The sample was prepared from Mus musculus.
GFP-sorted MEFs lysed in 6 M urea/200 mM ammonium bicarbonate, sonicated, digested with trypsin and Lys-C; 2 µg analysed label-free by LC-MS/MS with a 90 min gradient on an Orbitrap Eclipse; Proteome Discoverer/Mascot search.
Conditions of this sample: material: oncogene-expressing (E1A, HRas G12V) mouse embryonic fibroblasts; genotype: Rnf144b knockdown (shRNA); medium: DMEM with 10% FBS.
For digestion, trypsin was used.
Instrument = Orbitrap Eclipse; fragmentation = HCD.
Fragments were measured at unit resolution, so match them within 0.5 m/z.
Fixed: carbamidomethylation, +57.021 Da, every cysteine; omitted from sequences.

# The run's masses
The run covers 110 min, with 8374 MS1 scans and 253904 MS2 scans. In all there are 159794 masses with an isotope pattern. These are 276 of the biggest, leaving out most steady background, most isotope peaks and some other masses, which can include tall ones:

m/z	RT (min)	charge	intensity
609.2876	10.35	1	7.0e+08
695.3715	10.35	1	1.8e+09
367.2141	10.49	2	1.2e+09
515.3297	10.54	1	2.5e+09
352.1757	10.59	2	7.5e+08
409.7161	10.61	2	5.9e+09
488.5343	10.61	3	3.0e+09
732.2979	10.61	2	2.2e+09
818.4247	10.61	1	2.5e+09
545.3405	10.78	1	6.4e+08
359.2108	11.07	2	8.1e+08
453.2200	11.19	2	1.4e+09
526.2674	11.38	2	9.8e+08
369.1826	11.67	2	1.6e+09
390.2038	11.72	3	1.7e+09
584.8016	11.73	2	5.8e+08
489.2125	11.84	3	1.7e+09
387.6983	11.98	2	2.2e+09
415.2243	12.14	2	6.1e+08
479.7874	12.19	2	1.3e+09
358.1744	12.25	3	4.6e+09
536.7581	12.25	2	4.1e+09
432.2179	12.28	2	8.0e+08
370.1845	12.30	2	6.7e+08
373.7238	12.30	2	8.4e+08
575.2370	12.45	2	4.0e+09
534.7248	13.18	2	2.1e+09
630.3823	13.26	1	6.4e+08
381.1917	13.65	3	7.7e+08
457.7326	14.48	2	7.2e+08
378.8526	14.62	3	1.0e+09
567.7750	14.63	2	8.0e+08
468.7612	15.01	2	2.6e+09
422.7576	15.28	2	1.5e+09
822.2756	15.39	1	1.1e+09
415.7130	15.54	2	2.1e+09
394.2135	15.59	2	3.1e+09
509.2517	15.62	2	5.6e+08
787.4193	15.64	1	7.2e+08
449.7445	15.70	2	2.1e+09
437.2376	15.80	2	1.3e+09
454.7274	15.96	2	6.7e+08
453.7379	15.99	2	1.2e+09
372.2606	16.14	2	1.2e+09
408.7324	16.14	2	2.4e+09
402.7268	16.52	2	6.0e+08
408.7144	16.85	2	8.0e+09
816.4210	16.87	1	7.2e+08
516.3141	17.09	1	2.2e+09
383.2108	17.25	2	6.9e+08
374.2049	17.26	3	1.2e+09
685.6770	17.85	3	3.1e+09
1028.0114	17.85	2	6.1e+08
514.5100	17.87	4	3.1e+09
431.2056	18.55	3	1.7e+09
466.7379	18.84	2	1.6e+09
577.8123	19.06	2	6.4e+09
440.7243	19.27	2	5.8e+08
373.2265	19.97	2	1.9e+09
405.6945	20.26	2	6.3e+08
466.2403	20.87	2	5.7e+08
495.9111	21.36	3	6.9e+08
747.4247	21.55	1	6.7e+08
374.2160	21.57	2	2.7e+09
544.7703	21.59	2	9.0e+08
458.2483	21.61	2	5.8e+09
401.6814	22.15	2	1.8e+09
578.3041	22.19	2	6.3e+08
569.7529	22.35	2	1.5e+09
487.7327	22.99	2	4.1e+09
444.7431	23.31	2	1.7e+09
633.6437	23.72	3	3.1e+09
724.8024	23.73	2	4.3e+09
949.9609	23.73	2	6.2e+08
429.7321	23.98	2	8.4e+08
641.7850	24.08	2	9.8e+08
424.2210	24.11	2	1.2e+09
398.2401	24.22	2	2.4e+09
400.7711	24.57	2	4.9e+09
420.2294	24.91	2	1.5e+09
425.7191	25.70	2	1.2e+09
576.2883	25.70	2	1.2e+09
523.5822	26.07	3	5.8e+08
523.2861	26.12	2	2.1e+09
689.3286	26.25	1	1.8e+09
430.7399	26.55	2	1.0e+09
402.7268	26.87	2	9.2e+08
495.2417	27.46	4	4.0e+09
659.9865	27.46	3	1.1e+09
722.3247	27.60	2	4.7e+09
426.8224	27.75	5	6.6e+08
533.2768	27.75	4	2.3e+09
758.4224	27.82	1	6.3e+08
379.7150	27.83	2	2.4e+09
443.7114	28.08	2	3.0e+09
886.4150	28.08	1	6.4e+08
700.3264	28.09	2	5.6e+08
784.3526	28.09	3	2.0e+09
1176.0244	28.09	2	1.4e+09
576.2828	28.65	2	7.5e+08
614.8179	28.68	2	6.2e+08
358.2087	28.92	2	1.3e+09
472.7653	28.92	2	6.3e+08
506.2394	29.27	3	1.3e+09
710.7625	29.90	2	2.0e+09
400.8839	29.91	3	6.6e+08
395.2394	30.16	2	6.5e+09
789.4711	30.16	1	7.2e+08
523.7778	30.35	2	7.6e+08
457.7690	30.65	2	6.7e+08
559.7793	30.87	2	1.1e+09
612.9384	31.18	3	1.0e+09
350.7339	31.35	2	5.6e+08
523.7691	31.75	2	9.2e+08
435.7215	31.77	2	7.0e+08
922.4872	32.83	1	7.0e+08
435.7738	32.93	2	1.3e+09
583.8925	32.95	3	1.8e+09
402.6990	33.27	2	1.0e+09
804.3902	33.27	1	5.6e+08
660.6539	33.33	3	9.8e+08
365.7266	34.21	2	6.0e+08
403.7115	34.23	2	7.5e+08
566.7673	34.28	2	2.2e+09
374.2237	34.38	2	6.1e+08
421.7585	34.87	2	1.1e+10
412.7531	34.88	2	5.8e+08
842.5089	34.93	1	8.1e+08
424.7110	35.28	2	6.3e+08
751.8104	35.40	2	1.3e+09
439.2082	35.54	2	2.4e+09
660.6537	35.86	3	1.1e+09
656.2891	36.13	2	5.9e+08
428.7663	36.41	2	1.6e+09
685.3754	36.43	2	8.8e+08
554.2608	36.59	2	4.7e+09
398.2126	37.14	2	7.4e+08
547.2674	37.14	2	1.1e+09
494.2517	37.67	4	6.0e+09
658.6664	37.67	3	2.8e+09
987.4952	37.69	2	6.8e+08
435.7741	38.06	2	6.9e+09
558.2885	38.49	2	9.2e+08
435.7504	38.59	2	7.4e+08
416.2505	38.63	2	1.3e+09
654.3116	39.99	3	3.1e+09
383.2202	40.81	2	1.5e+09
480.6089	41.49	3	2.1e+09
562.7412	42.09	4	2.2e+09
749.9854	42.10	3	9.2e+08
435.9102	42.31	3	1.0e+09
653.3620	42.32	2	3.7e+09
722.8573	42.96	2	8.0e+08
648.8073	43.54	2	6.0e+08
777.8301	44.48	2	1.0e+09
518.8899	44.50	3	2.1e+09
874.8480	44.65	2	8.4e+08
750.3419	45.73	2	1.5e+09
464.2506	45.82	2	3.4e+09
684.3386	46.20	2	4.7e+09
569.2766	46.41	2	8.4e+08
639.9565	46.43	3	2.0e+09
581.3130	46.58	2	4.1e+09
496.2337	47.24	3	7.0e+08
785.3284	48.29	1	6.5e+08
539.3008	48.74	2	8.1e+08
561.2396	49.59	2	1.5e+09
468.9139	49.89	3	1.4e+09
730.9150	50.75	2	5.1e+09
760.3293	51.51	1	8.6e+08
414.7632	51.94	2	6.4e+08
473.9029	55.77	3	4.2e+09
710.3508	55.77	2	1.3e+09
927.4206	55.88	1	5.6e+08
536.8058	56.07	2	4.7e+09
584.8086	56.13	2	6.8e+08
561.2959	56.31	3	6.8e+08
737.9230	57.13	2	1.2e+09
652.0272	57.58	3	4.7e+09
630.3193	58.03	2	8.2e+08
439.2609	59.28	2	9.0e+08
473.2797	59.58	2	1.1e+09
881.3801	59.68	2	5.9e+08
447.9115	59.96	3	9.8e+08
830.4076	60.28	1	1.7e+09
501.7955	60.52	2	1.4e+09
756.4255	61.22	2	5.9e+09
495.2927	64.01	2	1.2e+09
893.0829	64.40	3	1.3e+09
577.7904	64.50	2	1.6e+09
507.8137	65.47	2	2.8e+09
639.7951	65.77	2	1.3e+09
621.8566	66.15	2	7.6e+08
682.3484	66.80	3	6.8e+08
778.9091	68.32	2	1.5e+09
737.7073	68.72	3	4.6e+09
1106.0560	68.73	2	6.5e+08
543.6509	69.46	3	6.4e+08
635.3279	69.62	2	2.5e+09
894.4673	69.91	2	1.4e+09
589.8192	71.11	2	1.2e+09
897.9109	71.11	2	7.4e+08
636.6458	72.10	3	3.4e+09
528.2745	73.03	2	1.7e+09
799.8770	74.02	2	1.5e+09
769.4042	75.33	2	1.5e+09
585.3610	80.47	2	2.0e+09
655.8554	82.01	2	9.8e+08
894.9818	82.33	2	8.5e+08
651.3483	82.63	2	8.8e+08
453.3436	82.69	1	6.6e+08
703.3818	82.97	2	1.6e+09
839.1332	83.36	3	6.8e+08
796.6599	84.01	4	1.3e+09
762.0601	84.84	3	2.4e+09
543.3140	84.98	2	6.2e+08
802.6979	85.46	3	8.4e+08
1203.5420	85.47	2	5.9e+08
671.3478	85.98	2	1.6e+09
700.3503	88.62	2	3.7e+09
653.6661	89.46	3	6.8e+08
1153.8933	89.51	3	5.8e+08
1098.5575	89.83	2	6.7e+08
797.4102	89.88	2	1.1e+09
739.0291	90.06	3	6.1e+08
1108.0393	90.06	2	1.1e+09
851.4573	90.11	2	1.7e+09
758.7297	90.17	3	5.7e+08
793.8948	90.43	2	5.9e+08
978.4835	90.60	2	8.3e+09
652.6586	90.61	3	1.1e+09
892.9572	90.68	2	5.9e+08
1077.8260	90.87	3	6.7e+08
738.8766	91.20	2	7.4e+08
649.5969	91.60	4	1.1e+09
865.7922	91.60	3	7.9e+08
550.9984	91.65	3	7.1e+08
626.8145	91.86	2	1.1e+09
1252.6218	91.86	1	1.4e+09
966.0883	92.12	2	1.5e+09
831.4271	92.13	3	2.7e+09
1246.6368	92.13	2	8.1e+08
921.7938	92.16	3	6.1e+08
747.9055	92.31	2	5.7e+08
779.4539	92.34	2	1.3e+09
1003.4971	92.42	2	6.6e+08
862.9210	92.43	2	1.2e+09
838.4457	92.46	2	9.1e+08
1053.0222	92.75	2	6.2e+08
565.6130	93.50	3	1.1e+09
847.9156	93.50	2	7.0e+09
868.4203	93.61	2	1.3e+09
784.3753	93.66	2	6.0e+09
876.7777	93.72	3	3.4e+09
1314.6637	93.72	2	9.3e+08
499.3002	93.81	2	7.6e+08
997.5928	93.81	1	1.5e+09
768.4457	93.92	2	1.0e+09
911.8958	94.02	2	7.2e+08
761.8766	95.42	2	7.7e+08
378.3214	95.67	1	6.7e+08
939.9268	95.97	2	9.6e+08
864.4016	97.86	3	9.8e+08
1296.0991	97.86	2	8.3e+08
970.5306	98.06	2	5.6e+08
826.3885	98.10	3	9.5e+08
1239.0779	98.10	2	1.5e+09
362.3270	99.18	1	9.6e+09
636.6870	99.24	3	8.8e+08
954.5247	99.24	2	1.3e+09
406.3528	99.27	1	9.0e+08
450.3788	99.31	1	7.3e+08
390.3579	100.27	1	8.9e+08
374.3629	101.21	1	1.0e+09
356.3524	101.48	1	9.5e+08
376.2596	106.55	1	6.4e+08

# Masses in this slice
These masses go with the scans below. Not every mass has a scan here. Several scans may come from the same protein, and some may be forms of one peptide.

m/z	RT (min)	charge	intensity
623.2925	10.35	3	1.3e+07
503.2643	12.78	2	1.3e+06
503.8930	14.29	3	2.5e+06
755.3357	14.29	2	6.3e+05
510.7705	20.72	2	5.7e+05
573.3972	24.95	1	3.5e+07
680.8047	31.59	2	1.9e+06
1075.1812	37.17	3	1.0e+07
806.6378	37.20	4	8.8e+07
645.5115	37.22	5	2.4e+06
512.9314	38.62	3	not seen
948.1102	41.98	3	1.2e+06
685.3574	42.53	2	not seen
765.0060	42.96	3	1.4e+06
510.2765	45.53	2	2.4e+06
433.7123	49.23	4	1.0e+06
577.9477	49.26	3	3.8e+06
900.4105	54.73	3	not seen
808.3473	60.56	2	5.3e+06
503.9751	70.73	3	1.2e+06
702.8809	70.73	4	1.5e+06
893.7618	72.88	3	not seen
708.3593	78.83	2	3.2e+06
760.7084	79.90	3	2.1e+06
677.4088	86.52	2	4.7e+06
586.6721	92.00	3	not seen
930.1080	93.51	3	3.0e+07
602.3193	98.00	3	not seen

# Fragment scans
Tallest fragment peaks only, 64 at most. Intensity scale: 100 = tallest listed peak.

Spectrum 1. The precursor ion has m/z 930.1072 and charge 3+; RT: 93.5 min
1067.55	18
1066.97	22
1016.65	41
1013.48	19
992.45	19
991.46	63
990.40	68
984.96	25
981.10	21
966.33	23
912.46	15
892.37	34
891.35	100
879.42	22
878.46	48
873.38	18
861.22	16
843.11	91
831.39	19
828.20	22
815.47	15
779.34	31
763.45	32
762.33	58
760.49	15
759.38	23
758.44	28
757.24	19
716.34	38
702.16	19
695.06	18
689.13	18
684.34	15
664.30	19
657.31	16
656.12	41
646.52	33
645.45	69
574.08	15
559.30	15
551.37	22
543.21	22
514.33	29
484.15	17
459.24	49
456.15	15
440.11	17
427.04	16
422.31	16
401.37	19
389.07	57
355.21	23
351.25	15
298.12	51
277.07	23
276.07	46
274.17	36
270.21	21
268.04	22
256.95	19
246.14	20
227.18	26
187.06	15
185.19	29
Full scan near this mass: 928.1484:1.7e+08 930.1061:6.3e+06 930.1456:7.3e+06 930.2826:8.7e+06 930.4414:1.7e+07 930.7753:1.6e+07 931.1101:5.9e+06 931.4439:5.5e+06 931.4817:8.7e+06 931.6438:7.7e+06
Candidate sequences: {"ICDPGLTAFEPEALGNLVEGMDFHR": "secure"}
Identified fragments: [(459.24, "y3+"), (762.33, "y6+"), (891.35, "y7+"), (990.40, "y8+"), (843.11, "y15++"), (981.10, "y17++"), (1016.65, "y18++"), (1066.97, "y19++"), (274.17, "b2+"), (389.07, "b3+"), (543.21, "b5+"), (757.24, "b7+"), (873.38, "y7-H2O+"), (246.14, "a2+"), (763.45, "y6+ isotope"), (892.37, "y7+ isotope")]

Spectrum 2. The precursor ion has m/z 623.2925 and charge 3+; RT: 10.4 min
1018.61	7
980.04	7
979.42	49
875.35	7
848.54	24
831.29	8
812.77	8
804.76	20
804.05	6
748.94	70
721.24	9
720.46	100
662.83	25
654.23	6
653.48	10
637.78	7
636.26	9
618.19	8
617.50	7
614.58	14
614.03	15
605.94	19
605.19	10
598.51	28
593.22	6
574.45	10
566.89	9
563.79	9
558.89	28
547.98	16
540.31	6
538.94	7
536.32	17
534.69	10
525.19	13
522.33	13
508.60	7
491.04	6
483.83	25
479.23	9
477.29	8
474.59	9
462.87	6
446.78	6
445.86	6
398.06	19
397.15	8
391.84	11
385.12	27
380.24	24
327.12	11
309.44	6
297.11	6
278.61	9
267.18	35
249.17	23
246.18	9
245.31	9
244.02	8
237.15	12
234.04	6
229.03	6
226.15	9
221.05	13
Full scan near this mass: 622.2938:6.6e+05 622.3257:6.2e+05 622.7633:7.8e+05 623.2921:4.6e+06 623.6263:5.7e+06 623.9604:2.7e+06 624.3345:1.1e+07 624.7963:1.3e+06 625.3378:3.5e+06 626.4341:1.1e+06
Candidate sequences: {"ENQGDETQGQQPPQRR": "secure"}
Identified fragments: [(653.48, "y5+"), (483.83, "y8++"), (547.98, "y9++"), (598.51, "y10++"), (662.83, "y11++"), (720.46, "y12++"), (748.94, "y13++"), (812.77, "y14++"), (244.02, "b2+"), (636.26, "y5-NH3+"), (804.05, "y14-H2O++"), (226.15, "b2-H2O+"), (617.50, "parent-H2O+++")]

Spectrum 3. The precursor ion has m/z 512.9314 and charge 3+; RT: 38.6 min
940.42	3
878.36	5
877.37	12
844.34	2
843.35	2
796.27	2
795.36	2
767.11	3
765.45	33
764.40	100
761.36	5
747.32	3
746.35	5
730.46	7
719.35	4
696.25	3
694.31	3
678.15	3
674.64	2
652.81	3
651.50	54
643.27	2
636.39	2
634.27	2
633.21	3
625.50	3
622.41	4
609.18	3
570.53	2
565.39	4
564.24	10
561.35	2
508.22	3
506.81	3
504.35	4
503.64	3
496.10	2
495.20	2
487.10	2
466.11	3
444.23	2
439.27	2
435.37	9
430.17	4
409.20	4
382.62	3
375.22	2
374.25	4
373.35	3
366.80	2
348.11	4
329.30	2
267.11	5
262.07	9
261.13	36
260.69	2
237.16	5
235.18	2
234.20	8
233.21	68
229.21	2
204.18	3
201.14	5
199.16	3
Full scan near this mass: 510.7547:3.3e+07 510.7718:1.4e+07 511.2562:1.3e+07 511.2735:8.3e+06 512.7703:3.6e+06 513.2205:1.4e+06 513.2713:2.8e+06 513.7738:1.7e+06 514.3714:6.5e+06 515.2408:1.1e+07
Candidate sequences: {"HGPSSVEIGHELFK": "probable"}
Identified fragments: [(730.46, "y6+"), (466.11, "b5+"), (694.31, "b7+"), (622.41, "b12++")]

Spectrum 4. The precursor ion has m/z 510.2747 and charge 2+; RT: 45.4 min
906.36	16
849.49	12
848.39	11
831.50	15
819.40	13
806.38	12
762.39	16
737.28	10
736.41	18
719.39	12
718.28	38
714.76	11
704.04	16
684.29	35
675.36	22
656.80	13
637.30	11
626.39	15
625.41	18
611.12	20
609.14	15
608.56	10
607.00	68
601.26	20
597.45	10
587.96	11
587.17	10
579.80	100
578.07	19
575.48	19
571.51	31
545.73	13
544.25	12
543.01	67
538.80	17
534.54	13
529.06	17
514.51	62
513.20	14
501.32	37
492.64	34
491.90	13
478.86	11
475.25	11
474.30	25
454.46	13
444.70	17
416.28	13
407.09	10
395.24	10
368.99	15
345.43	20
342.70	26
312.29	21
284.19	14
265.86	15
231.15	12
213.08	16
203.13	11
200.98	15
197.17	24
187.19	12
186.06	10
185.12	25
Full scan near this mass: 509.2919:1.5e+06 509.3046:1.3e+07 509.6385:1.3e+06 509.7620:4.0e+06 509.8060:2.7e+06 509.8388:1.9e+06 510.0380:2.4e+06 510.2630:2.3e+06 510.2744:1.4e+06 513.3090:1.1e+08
Candidate sequences: no confident match

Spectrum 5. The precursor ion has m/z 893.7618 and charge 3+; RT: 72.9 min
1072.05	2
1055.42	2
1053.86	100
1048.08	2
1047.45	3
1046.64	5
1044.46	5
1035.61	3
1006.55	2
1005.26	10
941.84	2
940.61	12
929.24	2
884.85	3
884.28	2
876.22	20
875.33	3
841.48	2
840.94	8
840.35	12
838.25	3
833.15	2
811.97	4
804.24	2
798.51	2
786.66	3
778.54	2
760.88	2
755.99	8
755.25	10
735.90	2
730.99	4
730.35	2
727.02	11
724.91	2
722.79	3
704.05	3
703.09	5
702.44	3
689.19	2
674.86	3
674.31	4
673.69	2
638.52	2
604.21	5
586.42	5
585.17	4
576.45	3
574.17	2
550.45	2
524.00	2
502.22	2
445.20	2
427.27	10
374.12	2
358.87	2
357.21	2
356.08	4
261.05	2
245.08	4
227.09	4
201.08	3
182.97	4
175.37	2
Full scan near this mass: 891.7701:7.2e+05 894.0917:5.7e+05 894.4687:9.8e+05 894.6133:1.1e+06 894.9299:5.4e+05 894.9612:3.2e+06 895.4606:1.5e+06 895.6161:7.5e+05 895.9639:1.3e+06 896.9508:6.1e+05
Candidate sequences: {"EAEDEPEEAGLGPGARPGGLSGLWER": "secure"}
Identified fragments: [(755.25, "y15++"), (811.97, "y16++"), (840.35, "y17++"), (876.22, "y18++"), (940.61, "y19++"), (1005.26, "y20++"), (1053.86, "y21++"), (201.08, "b2+"), (445.20, "b4+"), (574.17, "b5+"), (929.24, "b8+"), (427.27, "b4-H2O+"), (727.02, "y14++ or b15++")]

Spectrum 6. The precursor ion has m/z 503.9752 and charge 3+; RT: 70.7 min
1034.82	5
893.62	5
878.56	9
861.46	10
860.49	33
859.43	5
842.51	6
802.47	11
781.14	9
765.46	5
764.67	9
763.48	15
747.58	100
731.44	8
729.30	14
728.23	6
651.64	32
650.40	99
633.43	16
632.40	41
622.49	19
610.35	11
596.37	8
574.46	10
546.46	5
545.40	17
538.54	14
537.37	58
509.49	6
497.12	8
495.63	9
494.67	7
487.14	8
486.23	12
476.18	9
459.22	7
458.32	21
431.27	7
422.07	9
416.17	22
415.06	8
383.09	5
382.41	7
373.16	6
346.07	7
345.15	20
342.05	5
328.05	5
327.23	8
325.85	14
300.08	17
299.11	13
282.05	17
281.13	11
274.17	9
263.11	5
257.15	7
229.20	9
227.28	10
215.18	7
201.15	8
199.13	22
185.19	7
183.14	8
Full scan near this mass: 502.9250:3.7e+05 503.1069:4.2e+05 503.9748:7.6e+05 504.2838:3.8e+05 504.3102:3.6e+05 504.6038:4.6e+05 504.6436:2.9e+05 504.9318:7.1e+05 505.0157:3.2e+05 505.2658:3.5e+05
Candidate sequences: {"RLGPLLLDSSLAVR": "secure"}
Identified fragments: [(274.17, "y2+"), (345.15, "y3+"), (458.32, "y4+"), (545.40, "y5+"), (632.40, "y6+"), (747.58, "y7+"), (860.49, "y8+"), (327.23, "b3+"), (537.37, "b5+"), (650.40, "b6+"), (325.85, "b6++"), (763.48, "b7+"), (382.41, "b7++"), (878.56, "b8+"), (257.15, "y2-NH3+"), (842.51, "y8-H2O+"), (574.46, "b11-H2O++"), (622.49, "a6+"), (610.35, "b12-NH3++ or b12-H2O++"), (459.22, "y4+ isotope"), (538.54, "b5+ isotope"), (546.46, "y5+ isotope"), (764.67, "b7+ isotope"), (861.46, "y8+ isotope")]

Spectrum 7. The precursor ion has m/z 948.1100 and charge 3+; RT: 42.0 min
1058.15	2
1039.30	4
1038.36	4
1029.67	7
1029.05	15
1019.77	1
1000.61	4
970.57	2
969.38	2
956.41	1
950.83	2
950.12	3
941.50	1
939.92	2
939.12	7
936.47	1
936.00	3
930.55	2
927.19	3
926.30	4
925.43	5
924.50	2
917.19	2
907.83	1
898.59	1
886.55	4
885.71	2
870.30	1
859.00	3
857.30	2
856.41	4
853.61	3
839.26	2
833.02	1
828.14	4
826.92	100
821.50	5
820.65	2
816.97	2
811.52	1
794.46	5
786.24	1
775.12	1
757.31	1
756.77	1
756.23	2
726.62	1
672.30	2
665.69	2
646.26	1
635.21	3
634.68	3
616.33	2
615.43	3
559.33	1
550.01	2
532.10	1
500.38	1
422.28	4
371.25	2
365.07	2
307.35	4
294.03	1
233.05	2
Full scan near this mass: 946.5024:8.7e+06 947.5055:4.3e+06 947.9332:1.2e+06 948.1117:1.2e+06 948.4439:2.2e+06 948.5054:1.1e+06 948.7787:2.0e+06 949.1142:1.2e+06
Candidate sequences: {"YSNPPVQGEVMEGADNQGAGEQGRPVR": "probable"}
Identified fragments: [(886.55, "y17++"), (936.00, "y18++"), (1000.61, "y19++"), (1029.05, "y20++"), (826.92, "y24+++")]

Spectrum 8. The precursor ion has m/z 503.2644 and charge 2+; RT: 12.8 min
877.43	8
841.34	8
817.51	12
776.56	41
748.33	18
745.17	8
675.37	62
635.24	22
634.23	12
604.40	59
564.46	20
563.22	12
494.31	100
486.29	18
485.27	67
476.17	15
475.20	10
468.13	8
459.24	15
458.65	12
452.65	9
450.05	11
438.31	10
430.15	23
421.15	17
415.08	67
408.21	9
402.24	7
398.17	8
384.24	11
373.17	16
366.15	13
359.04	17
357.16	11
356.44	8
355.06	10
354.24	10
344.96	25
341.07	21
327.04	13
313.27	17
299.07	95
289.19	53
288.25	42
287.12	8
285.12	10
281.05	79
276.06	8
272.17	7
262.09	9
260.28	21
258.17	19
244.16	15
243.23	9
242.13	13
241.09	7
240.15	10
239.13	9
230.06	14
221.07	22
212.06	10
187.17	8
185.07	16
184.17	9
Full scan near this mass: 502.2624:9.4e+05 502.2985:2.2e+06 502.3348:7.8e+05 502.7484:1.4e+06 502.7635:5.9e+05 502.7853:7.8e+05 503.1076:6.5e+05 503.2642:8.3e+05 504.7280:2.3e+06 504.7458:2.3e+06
Candidate sequences: {"AGTTAGASEIK": "secure"}
Identified fragments: [(260.28, "y2+"), (476.17, "y4+"), (604.40, "y6+"), (675.37, "y7+"), (776.56, "y8+"), (877.43, "y9+"), (468.13, "y10++"), (230.06, "b3+"), (402.24, "b5+"), (459.24, "b6+"), (212.06, "b3-H2O+"), (313.27, "b4-H2O+"), (384.24, "b5-H2O+"), (841.34, "b10-H2O+"), (494.31, "parent-H2O++")]

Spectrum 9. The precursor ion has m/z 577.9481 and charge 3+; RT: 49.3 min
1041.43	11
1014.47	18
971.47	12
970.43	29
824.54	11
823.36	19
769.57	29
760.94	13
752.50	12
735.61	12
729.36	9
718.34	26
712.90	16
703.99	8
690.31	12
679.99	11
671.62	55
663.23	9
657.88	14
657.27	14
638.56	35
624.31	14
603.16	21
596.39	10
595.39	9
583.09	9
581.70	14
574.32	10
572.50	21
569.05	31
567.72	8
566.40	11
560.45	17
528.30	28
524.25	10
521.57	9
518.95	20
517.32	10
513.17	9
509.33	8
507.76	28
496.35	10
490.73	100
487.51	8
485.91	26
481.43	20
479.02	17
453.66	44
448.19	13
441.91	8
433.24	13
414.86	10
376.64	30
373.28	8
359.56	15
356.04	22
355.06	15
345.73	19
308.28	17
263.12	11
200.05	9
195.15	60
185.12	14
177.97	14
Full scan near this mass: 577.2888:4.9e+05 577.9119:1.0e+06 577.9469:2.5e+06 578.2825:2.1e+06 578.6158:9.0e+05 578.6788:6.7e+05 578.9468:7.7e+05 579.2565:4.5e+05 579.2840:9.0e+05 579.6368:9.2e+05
Candidate sequences: {"GHLESGHPELFHQLM": "secure"}
Identified fragments: [(263.12, "y2+"), (528.30, "y4+"), (1014.47, "y8+"), (507.76, "y8++"), (712.90, "y12++"), (769.57, "y13++"), (195.15, "b2+"), (308.28, "b3+"), (524.25, "b5+"), (718.34, "b7+"), (671.62, "b12++"), (735.61, "b13++"), (490.73, "b13+++")]

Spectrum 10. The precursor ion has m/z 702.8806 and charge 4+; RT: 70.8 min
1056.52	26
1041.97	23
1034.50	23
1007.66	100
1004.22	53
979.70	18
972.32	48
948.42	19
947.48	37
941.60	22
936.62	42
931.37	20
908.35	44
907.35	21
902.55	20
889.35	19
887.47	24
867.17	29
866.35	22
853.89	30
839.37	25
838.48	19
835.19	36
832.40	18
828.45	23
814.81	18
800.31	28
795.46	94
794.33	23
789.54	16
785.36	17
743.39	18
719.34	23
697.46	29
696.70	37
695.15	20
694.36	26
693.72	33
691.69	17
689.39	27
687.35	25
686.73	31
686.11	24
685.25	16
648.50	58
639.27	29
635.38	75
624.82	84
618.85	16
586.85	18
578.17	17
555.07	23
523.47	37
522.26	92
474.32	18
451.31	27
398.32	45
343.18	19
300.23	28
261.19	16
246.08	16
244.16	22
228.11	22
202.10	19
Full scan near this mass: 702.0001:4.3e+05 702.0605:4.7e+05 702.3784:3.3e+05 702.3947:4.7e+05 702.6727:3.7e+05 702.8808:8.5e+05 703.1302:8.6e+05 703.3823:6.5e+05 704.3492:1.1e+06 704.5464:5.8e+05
Candidate sequences: {"PIHTIILNPHVHLVGDDAACIAYIR": "probable"}
Identified fragments: [(451.31, "y3+"), (522.26, "y4+"), (635.38, "y5+"), (795.46, "y6+"), (398.32, "y6++"), (866.35, "y7+"), (902.55, "b8+"), (686.73, "b12++"), (743.39, "b13++"), (936.62, "b17++"), (624.82, "b17+++"), (972.32, "b18++"), (648.50, "b18+++"), (1007.66, "b19++"), (1034.50, "y9-H2O+")]

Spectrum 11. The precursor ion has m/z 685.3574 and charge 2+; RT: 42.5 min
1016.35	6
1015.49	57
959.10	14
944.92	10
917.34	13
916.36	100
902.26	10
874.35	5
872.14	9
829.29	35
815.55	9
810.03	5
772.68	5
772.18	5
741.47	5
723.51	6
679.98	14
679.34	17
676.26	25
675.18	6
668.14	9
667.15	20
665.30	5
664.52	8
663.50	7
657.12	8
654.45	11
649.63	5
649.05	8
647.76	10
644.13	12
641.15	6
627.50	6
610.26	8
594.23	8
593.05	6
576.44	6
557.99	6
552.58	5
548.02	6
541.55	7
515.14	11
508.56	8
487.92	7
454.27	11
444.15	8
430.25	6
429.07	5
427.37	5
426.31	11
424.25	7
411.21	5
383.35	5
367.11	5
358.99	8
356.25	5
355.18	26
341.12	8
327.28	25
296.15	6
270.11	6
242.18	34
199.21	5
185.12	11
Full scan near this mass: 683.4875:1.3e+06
Candidate sequences: {"ALGLVSGQEAGPDR": "secure"}
Identified fragments: [(444.15, "y4+"), (515.14, "y5+"), (644.13, "y6+"), (829.29, "y8+"), (916.36, "y9+"), (1015.49, "y10+"), (185.12, "b2+"), (242.18, "b3+"), (355.18, "b4+"), (454.27, "b5+"), (327.28, "a4+"), (426.31, "a5+"), (676.26, "parent-H2O++"), (356.25, "b4+ isotope"), (917.34, "y9+ isotope"), (1016.35, "y10+ isotope")]

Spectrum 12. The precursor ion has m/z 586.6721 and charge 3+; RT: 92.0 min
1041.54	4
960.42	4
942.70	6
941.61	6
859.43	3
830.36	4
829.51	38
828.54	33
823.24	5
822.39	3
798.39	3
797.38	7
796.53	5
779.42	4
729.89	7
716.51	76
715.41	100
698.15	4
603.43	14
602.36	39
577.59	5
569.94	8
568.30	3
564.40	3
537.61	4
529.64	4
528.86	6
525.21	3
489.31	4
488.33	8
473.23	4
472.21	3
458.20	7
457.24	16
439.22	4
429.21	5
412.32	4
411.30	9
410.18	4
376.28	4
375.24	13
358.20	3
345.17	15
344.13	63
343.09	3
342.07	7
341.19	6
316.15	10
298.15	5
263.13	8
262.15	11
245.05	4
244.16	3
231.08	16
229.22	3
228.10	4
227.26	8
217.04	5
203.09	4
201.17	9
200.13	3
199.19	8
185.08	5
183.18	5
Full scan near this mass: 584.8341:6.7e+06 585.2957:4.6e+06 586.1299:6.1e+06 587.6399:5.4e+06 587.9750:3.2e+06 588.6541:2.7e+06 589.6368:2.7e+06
Candidate sequences: {"ILVATDAIGMGLNLSIR isolated at M+1": "secure"}
Identified fragments: [(375.24, "y3+"), (488.33, "y4+"), (602.36, "y5+"), (715.41, "y6+"), (227.26, "b2+"), (797.38, "b8+"), (779.42, "b8-H2O+"), (376.28, "y3+ isotope"), (603.43, "y5+ isotope"), (798.39, "b8+ isotope")]

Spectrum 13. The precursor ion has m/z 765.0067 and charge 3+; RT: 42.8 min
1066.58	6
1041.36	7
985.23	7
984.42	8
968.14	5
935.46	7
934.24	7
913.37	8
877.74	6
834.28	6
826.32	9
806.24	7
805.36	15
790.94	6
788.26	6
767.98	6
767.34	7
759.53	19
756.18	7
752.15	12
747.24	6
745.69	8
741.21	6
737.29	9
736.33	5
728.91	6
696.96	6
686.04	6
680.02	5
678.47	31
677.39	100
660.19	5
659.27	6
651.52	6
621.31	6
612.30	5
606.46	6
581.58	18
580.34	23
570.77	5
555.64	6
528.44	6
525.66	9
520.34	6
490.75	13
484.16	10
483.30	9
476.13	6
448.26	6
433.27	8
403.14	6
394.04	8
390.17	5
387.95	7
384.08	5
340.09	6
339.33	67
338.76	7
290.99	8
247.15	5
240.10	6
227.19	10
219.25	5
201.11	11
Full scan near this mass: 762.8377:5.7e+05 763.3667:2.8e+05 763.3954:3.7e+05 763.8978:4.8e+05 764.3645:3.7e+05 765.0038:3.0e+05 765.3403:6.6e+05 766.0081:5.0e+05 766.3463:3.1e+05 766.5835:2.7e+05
Candidate sequences: {"[-17.0265]-QSKPEDSASAEDMEQPPGPGPR": "probable"}
Identified fragments: [(483.30, "y5+"), (580.34, "y6+"), (677.39, "y7+"), (339.33, "y7++"), (805.36, "y8+"), (826.32, "b8+"), (913.37, "b9+"), (984.42, "b10+"), (737.29, "b7-H2O+"), (678.47, "y7+ isotope"), (806.24, "y8+ isotope")]

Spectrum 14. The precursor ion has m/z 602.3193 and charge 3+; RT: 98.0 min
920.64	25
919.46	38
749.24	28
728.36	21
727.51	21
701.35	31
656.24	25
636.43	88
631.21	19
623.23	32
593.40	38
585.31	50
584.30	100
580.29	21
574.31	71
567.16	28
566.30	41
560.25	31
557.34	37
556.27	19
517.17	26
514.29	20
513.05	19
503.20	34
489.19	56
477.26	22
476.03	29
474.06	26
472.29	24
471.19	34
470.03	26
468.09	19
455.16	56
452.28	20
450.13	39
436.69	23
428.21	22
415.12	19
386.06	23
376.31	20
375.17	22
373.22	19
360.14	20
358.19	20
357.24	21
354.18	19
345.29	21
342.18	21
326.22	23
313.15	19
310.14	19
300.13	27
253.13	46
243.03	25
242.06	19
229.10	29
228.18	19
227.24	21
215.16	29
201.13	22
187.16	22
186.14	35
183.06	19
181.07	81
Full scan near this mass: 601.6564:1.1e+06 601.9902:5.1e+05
Candidate sequences: {"EEMGIGGVLGLLWFQR": "probable"}
Identified fragments: [(450.13, "y3+"), (636.43, "y4+"), (749.24, "y5+"), (375.17, "y5++"), (919.46, "y7+"), (566.30, "y9++"), (623.23, "y11++"), (560.25, "b5+"), (656.24, "b7-H2O+"), (920.64, "y7+ isotope")]

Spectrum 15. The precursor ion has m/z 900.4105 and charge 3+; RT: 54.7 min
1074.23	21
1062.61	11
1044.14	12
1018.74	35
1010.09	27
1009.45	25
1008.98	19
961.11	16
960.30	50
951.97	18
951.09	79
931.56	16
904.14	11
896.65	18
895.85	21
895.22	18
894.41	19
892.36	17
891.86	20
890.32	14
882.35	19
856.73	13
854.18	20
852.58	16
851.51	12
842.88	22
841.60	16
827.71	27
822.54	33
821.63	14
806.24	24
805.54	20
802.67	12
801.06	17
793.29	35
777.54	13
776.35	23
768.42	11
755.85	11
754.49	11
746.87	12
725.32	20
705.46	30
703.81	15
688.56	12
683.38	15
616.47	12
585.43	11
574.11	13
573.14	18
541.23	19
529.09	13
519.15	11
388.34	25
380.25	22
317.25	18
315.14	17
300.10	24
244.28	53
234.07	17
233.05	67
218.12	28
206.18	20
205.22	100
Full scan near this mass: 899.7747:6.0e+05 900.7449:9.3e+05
Candidate sequences: {"TMFSSEVQFGHAGACANQASETAVAK": "secure"}
Identified fragments: [(218.12, "y2+"), (317.25, "y3+"), (388.34, "y4+"), (705.46, "y7+"), (776.35, "y8+"), (1018.74, "y10+"), (793.29, "y16++"), (895.85, "y18++"), (1009.45, "y20++"), (233.05, "b2+"), (380.25, "b3+"), (683.38, "b6+"), (806.24, "b15++"), (841.60, "b16++"), (205.22, "a2+"), (777.54, "y8+ isotope")]

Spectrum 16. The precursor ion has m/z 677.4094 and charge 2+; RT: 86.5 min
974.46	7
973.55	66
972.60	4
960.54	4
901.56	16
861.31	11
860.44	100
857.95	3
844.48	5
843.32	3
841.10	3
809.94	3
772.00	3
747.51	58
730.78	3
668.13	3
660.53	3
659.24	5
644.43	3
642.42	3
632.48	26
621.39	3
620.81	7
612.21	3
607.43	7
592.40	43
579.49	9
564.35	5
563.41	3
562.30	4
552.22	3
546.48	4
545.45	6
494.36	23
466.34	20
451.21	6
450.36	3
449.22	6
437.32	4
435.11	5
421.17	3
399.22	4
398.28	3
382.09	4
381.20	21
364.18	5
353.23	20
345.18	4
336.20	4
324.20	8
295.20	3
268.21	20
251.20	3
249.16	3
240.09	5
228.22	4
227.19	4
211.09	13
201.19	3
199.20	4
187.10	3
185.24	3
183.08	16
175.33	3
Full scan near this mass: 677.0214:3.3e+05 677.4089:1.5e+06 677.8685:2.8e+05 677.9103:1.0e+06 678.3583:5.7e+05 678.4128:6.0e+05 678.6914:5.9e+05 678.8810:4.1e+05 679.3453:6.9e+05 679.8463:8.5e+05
Compared with scan 6, this peptide measures about 156.10 Da lighter. The peaks in common include scan 6's y3+, y5+, y6+, y7+ and y8+. Shifted by that mass: that scan's b5+ to 381.20 (b4+ here), b6+ to 494.36 (b5+ here), b7+ to 607.43 (b6+ here).
Candidate sequences: {"LGPLLLDSSLAVR": "secure"}
Identified fragments: [(175.33, "y1+"), (345.18, "y3+"), (545.45, "y5+"), (632.48, "y6+"), (747.51, "y7+"), (860.44, "y8+"), (973.55, "y9+"), (592.40, "y11++"), (268.21, "b3+"), (381.20, "b4+"), (494.36, "b5+"), (607.43, "b6+"), (353.23, "a4+"), (466.34, "a5+"), (579.49, "a6+"), (382.09, "b4+ isotope"), (861.31, "y8+ isotope"), (974.46, "y9+ isotope")]

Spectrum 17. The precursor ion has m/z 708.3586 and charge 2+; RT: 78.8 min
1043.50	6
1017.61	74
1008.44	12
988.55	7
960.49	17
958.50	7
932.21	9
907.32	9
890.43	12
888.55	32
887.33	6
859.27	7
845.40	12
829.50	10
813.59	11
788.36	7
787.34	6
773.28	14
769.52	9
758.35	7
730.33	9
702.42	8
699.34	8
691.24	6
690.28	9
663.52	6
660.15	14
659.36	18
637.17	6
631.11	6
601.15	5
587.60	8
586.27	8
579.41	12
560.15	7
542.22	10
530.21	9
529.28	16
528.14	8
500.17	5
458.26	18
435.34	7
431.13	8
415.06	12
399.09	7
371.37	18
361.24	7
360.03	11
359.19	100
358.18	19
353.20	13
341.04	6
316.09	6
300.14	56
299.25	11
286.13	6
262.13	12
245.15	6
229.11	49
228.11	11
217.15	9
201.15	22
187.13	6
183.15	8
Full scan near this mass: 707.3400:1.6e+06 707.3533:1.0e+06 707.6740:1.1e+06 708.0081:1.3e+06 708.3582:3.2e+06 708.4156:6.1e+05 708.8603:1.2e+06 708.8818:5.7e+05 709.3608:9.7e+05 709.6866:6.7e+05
Candidate sequences: {"LDAVEDLMAVPDK": "secure"}
Identified fragments: [(262.13, "y2+"), (359.19, "y3+"), (458.26, "y4+"), (529.28, "y5+"), (773.28, "y7+"), (888.55, "y8+"), (1017.61, "y9+"), (229.11, "b2+"), (300.14, "b3+"), (399.09, "b4+"), (528.14, "b5+"), (887.33, "b8+"), (958.50, "b9+"), (245.15, "y2-NH3+"), (201.15, "a2+"), (699.34, "parent-H2O++"), (360.03, "y3+ isotope")]

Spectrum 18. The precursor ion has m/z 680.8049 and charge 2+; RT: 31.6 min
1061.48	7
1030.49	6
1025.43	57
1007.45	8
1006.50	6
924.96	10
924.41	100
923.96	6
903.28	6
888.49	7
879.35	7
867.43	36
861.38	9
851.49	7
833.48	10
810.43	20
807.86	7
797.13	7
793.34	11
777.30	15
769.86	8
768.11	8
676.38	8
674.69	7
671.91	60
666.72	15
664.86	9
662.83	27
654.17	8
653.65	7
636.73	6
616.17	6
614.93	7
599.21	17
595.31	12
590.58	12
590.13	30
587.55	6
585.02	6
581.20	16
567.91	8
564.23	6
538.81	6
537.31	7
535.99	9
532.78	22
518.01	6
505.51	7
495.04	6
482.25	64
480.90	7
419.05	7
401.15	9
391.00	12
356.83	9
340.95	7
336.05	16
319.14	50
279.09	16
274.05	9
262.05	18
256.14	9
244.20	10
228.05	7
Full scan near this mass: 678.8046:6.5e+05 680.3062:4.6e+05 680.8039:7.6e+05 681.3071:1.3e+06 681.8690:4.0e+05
Candidate sequences: {"YN[+0.9840]GTGGQSIYGDK": "secure"}
Identified fragments: [(319.14, "y3+"), (482.25, "y4+"), (595.31, "y5+"), (810.43, "y7+"), (867.43, "y8+"), (924.41, "y9+"), (1025.43, "y10+"), (599.21, "y12++"), (279.09, "b2+"), (336.05, "b3+"), (879.35, "b9+"), (244.20, "y2-H2O+"), (793.34, "y7-NH3+"), (1007.45, "y10-H2O+"), (532.78, "y11-H2O++"), (419.05, "b4-H2O+"), (861.38, "b9-H2O+"), (262.05, "b2-NH3+ or y2+"), (671.91, "parent-H2O++")]

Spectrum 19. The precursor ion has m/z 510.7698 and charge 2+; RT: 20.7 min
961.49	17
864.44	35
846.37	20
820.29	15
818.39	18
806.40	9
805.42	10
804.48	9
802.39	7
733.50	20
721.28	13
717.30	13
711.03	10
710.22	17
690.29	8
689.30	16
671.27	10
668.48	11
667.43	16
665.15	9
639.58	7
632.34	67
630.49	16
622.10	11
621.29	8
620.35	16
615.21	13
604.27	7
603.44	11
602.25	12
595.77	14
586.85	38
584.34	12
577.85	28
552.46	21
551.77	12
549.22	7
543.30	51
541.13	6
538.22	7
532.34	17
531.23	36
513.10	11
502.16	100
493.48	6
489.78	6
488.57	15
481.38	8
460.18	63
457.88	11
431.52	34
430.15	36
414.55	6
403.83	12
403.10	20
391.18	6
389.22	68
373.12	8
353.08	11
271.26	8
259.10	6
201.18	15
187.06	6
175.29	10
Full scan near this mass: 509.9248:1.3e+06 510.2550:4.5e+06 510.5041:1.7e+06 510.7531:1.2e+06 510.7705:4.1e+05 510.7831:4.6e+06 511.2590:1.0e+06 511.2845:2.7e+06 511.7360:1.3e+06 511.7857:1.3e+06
Candidate sequences: {"SLVTATSGER": "uncertain", "LSSTPTATSR": "outside chance"}
Another sequence also explains some of the peaks.
Identified fragments (best match): [(175.29, "y1+"), (549.22, "y5+"), (620.35, "y6+"), (721.28, "y7+"), (820.29, "y8+"), (201.18, "b2+"), (717.30, "b8+"), (846.37, "b9+"), (802.39, "y8-H2O+"), (373.12, "a4+"), (502.16, "parent-H2O++"), (621.29, "y6+ isotope")]

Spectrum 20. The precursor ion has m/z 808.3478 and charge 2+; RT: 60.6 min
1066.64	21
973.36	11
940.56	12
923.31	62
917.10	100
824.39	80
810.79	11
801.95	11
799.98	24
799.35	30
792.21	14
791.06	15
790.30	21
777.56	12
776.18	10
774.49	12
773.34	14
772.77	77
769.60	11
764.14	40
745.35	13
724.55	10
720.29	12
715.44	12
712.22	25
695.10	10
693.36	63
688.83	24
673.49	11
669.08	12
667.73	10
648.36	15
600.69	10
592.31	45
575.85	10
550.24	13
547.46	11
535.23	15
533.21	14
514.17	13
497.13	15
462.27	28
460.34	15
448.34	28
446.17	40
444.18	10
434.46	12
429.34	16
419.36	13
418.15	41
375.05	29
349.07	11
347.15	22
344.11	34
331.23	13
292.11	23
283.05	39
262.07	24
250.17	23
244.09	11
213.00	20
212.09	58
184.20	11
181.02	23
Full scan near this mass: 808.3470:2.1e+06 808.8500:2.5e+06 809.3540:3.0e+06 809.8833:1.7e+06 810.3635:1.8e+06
Candidate sequences: {"APNYSCVMTGSWDK": "secure"}
Identified fragments: [(262.07, "y2+"), (448.34, "y3+"), (535.23, "y4+"), (592.31, "y5+"), (824.39, "y7+"), (462.27, "y8++"), (724.55, "y12++"), (772.77, "y13++"), (283.05, "b3+"), (446.17, "b4+"), (533.21, "b5+"), (244.09, "y2-H2O+"), (418.15, "a4+"), (693.36, "y6+ or b6+"), (923.31, "y8+ or b8+"), (799.35, "parent-H2O++")]

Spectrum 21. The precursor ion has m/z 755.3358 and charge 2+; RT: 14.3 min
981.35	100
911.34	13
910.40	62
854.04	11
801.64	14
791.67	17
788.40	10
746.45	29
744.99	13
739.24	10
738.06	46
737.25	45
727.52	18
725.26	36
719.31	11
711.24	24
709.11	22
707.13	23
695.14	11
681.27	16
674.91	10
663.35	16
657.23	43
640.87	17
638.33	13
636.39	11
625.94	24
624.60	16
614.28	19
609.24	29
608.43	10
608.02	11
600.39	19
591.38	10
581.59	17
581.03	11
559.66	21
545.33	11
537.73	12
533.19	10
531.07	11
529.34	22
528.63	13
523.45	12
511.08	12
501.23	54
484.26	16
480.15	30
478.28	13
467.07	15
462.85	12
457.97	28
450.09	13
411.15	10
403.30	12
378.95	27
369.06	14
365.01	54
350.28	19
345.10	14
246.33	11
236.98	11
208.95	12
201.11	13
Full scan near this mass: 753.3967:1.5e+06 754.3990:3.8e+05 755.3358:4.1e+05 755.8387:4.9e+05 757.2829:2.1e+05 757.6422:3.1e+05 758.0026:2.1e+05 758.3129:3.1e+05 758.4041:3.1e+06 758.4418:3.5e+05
Candidate sequences: {"VEYHAGGSTQN[+0.9840]SMK": "probable"}
Identified fragments: [(365.01, "y3+"), (480.15, "y4+"), (608.02, "y5+"), (709.11, "y6+"), (910.40, "y9+"), (981.35, "y10+"), (529.34, "b4+"), (600.39, "b5+"), (657.23, "b6+"), (511.08, "b4-H2O+"), (201.11, "a2+"), (501.23, "a4+"), (746.45, "parent-H2O++"), (911.34, "y9+ isotope")]

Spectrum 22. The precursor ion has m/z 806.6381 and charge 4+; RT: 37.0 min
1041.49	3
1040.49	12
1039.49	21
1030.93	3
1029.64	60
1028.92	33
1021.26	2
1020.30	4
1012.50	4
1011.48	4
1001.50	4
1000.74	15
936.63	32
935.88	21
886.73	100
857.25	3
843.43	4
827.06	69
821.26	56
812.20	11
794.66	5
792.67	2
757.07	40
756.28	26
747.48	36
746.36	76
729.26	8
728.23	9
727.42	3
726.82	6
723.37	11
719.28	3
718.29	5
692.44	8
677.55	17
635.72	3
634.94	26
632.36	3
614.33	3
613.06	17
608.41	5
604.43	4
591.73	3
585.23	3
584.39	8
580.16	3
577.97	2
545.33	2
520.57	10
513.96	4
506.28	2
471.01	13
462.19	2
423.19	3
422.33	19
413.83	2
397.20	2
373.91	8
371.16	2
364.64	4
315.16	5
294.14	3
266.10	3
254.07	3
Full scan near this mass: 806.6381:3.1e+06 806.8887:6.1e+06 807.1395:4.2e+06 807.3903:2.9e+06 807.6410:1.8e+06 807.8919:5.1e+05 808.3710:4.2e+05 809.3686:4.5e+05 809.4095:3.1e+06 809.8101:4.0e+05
Compared with scan 7, this peptide measures about 381.22 Da heavier. The peaks in common include scan 7's y17++, y18++, y19++, y20++ and y24+++.
Candidate sequences: {"RPQYSNPPVQGEVMEGADNQGAGEQGRPVR": "secure"}
Identified fragments: [(371.16, "y3+"), (584.39, "y5+"), (634.94, "y12++"), (692.44, "y13++"), (821.26, "y16++"), (886.73, "y17++"), (935.88, "y18++"), (1000.74, "y19++"), (1028.92, "y20++"), (827.06, "y24+++"), (254.07, "b2+"), (545.33, "b4+"), (632.36, "b5+"), (746.36, "b6+"), (843.43, "b7+"), (422.33, "b7++"), (471.01, "b8++"), (1039.49, "b9+"), (520.57, "b9++"), (613.06, "b11++"), (677.55, "b12++"), (614.33, "b5-H2O+"), (728.23, "b6-H2O+ or y14++"), (756.28, "y15++ or y22-H2O+++"), (585.23, "y5+ isotope"), (747.48, "b6+ isotope"), (1040.49, "b9+ isotope")]

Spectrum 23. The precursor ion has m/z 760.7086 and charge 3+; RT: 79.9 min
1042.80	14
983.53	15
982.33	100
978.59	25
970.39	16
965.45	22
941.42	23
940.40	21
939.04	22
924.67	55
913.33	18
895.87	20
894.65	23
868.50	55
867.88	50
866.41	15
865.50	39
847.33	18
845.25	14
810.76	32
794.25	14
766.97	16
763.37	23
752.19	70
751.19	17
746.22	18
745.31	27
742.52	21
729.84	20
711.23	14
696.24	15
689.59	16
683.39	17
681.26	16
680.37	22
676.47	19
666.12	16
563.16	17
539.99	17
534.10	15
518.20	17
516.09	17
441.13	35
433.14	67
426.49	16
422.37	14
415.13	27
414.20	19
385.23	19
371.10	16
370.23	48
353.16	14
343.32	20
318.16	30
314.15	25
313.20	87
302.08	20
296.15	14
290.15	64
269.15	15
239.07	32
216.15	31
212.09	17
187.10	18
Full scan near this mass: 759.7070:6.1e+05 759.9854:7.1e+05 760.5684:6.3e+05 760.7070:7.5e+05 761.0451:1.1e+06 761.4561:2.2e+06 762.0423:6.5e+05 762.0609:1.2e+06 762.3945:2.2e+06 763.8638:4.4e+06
Candidate sequences: {"MWDLN[+0.9840]SNQAIQIAQHDAPVK": "favoured", "MWDLNSN[+0.9840]QAIQIAQHDAPVK": "outside chance"}
The peaks do not settle the modification site.
Identified fragments (best match): [(343.32, "y3+"), (414.20, "y4+"), (794.25, "y7+"), (865.50, "y8+"), (978.59, "y9+"), (766.97, "y14++"), (810.76, "y15++"), (867.88, "y16++"), (924.67, "y17++"), (982.33, "y18++"), (318.16, "b2+"), (433.14, "b3+"), (415.13, "b3-H2O+"), (845.25, "b7-NH3+"), (290.15, "a2+"), (866.41, "y8+ isotope")]

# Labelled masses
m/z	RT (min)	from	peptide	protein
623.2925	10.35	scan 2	ENQGDETQGQQPPQRR	Ybx1
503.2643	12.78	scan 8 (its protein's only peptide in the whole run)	AGTTAGASEIK	Tcf3 (rests on one peptide)
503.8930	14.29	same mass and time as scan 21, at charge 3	VEYHAGGSTQN[+0.9840]SMK	Adk
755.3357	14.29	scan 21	VEYHAGGSTQN[+0.9840]SMK	Adk
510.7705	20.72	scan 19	SLVTATSGER (only a guess)	-
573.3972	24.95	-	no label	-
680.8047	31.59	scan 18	YN[+0.9840]GTGGQSIYGDK	Ranbp2
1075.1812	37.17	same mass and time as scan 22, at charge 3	RPQYSNPPVQGEVMEGADNQGAGEQGRPVR	Ybx1
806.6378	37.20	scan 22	RPQYSNPPVQGEVMEGADNQGAGEQGRPVR	Ybx1
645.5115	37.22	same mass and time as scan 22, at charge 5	RPQYSNPPVQGEVMEGADNQGAGEQGRPVR	Ybx1
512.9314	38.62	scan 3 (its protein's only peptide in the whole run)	HGPSSVEIGHELFK	Smyd4 (rests on one peptide)
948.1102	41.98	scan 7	YSNPPVQGEVMEGADNQGAGEQGRPVR	Ybx1
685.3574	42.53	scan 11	ALGLVSGQEAGPDR	Kdm5c
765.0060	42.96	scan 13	[-17.0265]-QSKPEDSASAEDMEQPPGPGPR	Gemin5
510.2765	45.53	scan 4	no label	-
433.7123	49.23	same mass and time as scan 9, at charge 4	GHLESGHPELFHQLM	Gemin5
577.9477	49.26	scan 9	GHLESGHPELFHQLM	Gemin5
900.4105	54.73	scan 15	TMFSSEVQFGHAGACANQASETAVAK	Acly
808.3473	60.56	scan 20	APNYSCVMTGSWDK	Rae1
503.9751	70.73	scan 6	RLGPLLLDSSLAVR	Heatr3
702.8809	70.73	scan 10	PIHTIILNPHVHLVGDDAACIAYIR	Camk2d
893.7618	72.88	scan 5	EAEDEPEEAGLGPGARPGGLSGLWER	Znhit2
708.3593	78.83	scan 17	LDAVEDLMAVPDK	Msh6
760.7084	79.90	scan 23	MWDLN[+0.9840]SNQAIQIAQHDAPVK (site uncertain)	Rae1
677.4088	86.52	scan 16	LGPLLLDSSLAVR	Heatr3
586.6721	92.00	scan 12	ILVATDAIGMGLNLSIR isolated at M+1	Supv3l1
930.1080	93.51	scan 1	ICDPGLTAFEPEALGNLVEGMDFHR	Camk2d
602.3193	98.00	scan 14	EEMGIGGVLGLLWFQR	Acly

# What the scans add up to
- Scans 1 and 10: 2 peptides of Calcium/calmodulin-dependent protein kinase type II subunit delta (Camk2d, Q6PHZ2). These scans cover residues 372-396 and 409-433 of its 499 residues.
- Scans 2, 7 and 22: 3 peptides of Y-box-binding protein 1 (Ybx1, P62960). These scans cover residues 203-232 and 263-278 of its 322 residues.
- Scans 6 and 16: 2 peptides of HEAT repeat-containing protein 3 (Heatr3, Q8BQM4). These scans cover residues 83-96 of its 679 residues.
- Scans 9 and 13: 2 peptides of Gem-associated protein 5 (Gemin5, Q8BX17). These scans cover residues 911-925 and 1313-1334 of its 1502 residues.
- Scans 14 and 15: 2 peptides of ATP-citrate synthase (Acly, Q91V92). These scans cover residues 740-765 and 855-870 of its 1091 residues.
- Scans 20 and 23: 2 peptides of mRNA export factor (Rae1, Q8C570). These scans cover residues 112-131 and 138-151 of its 368 residues.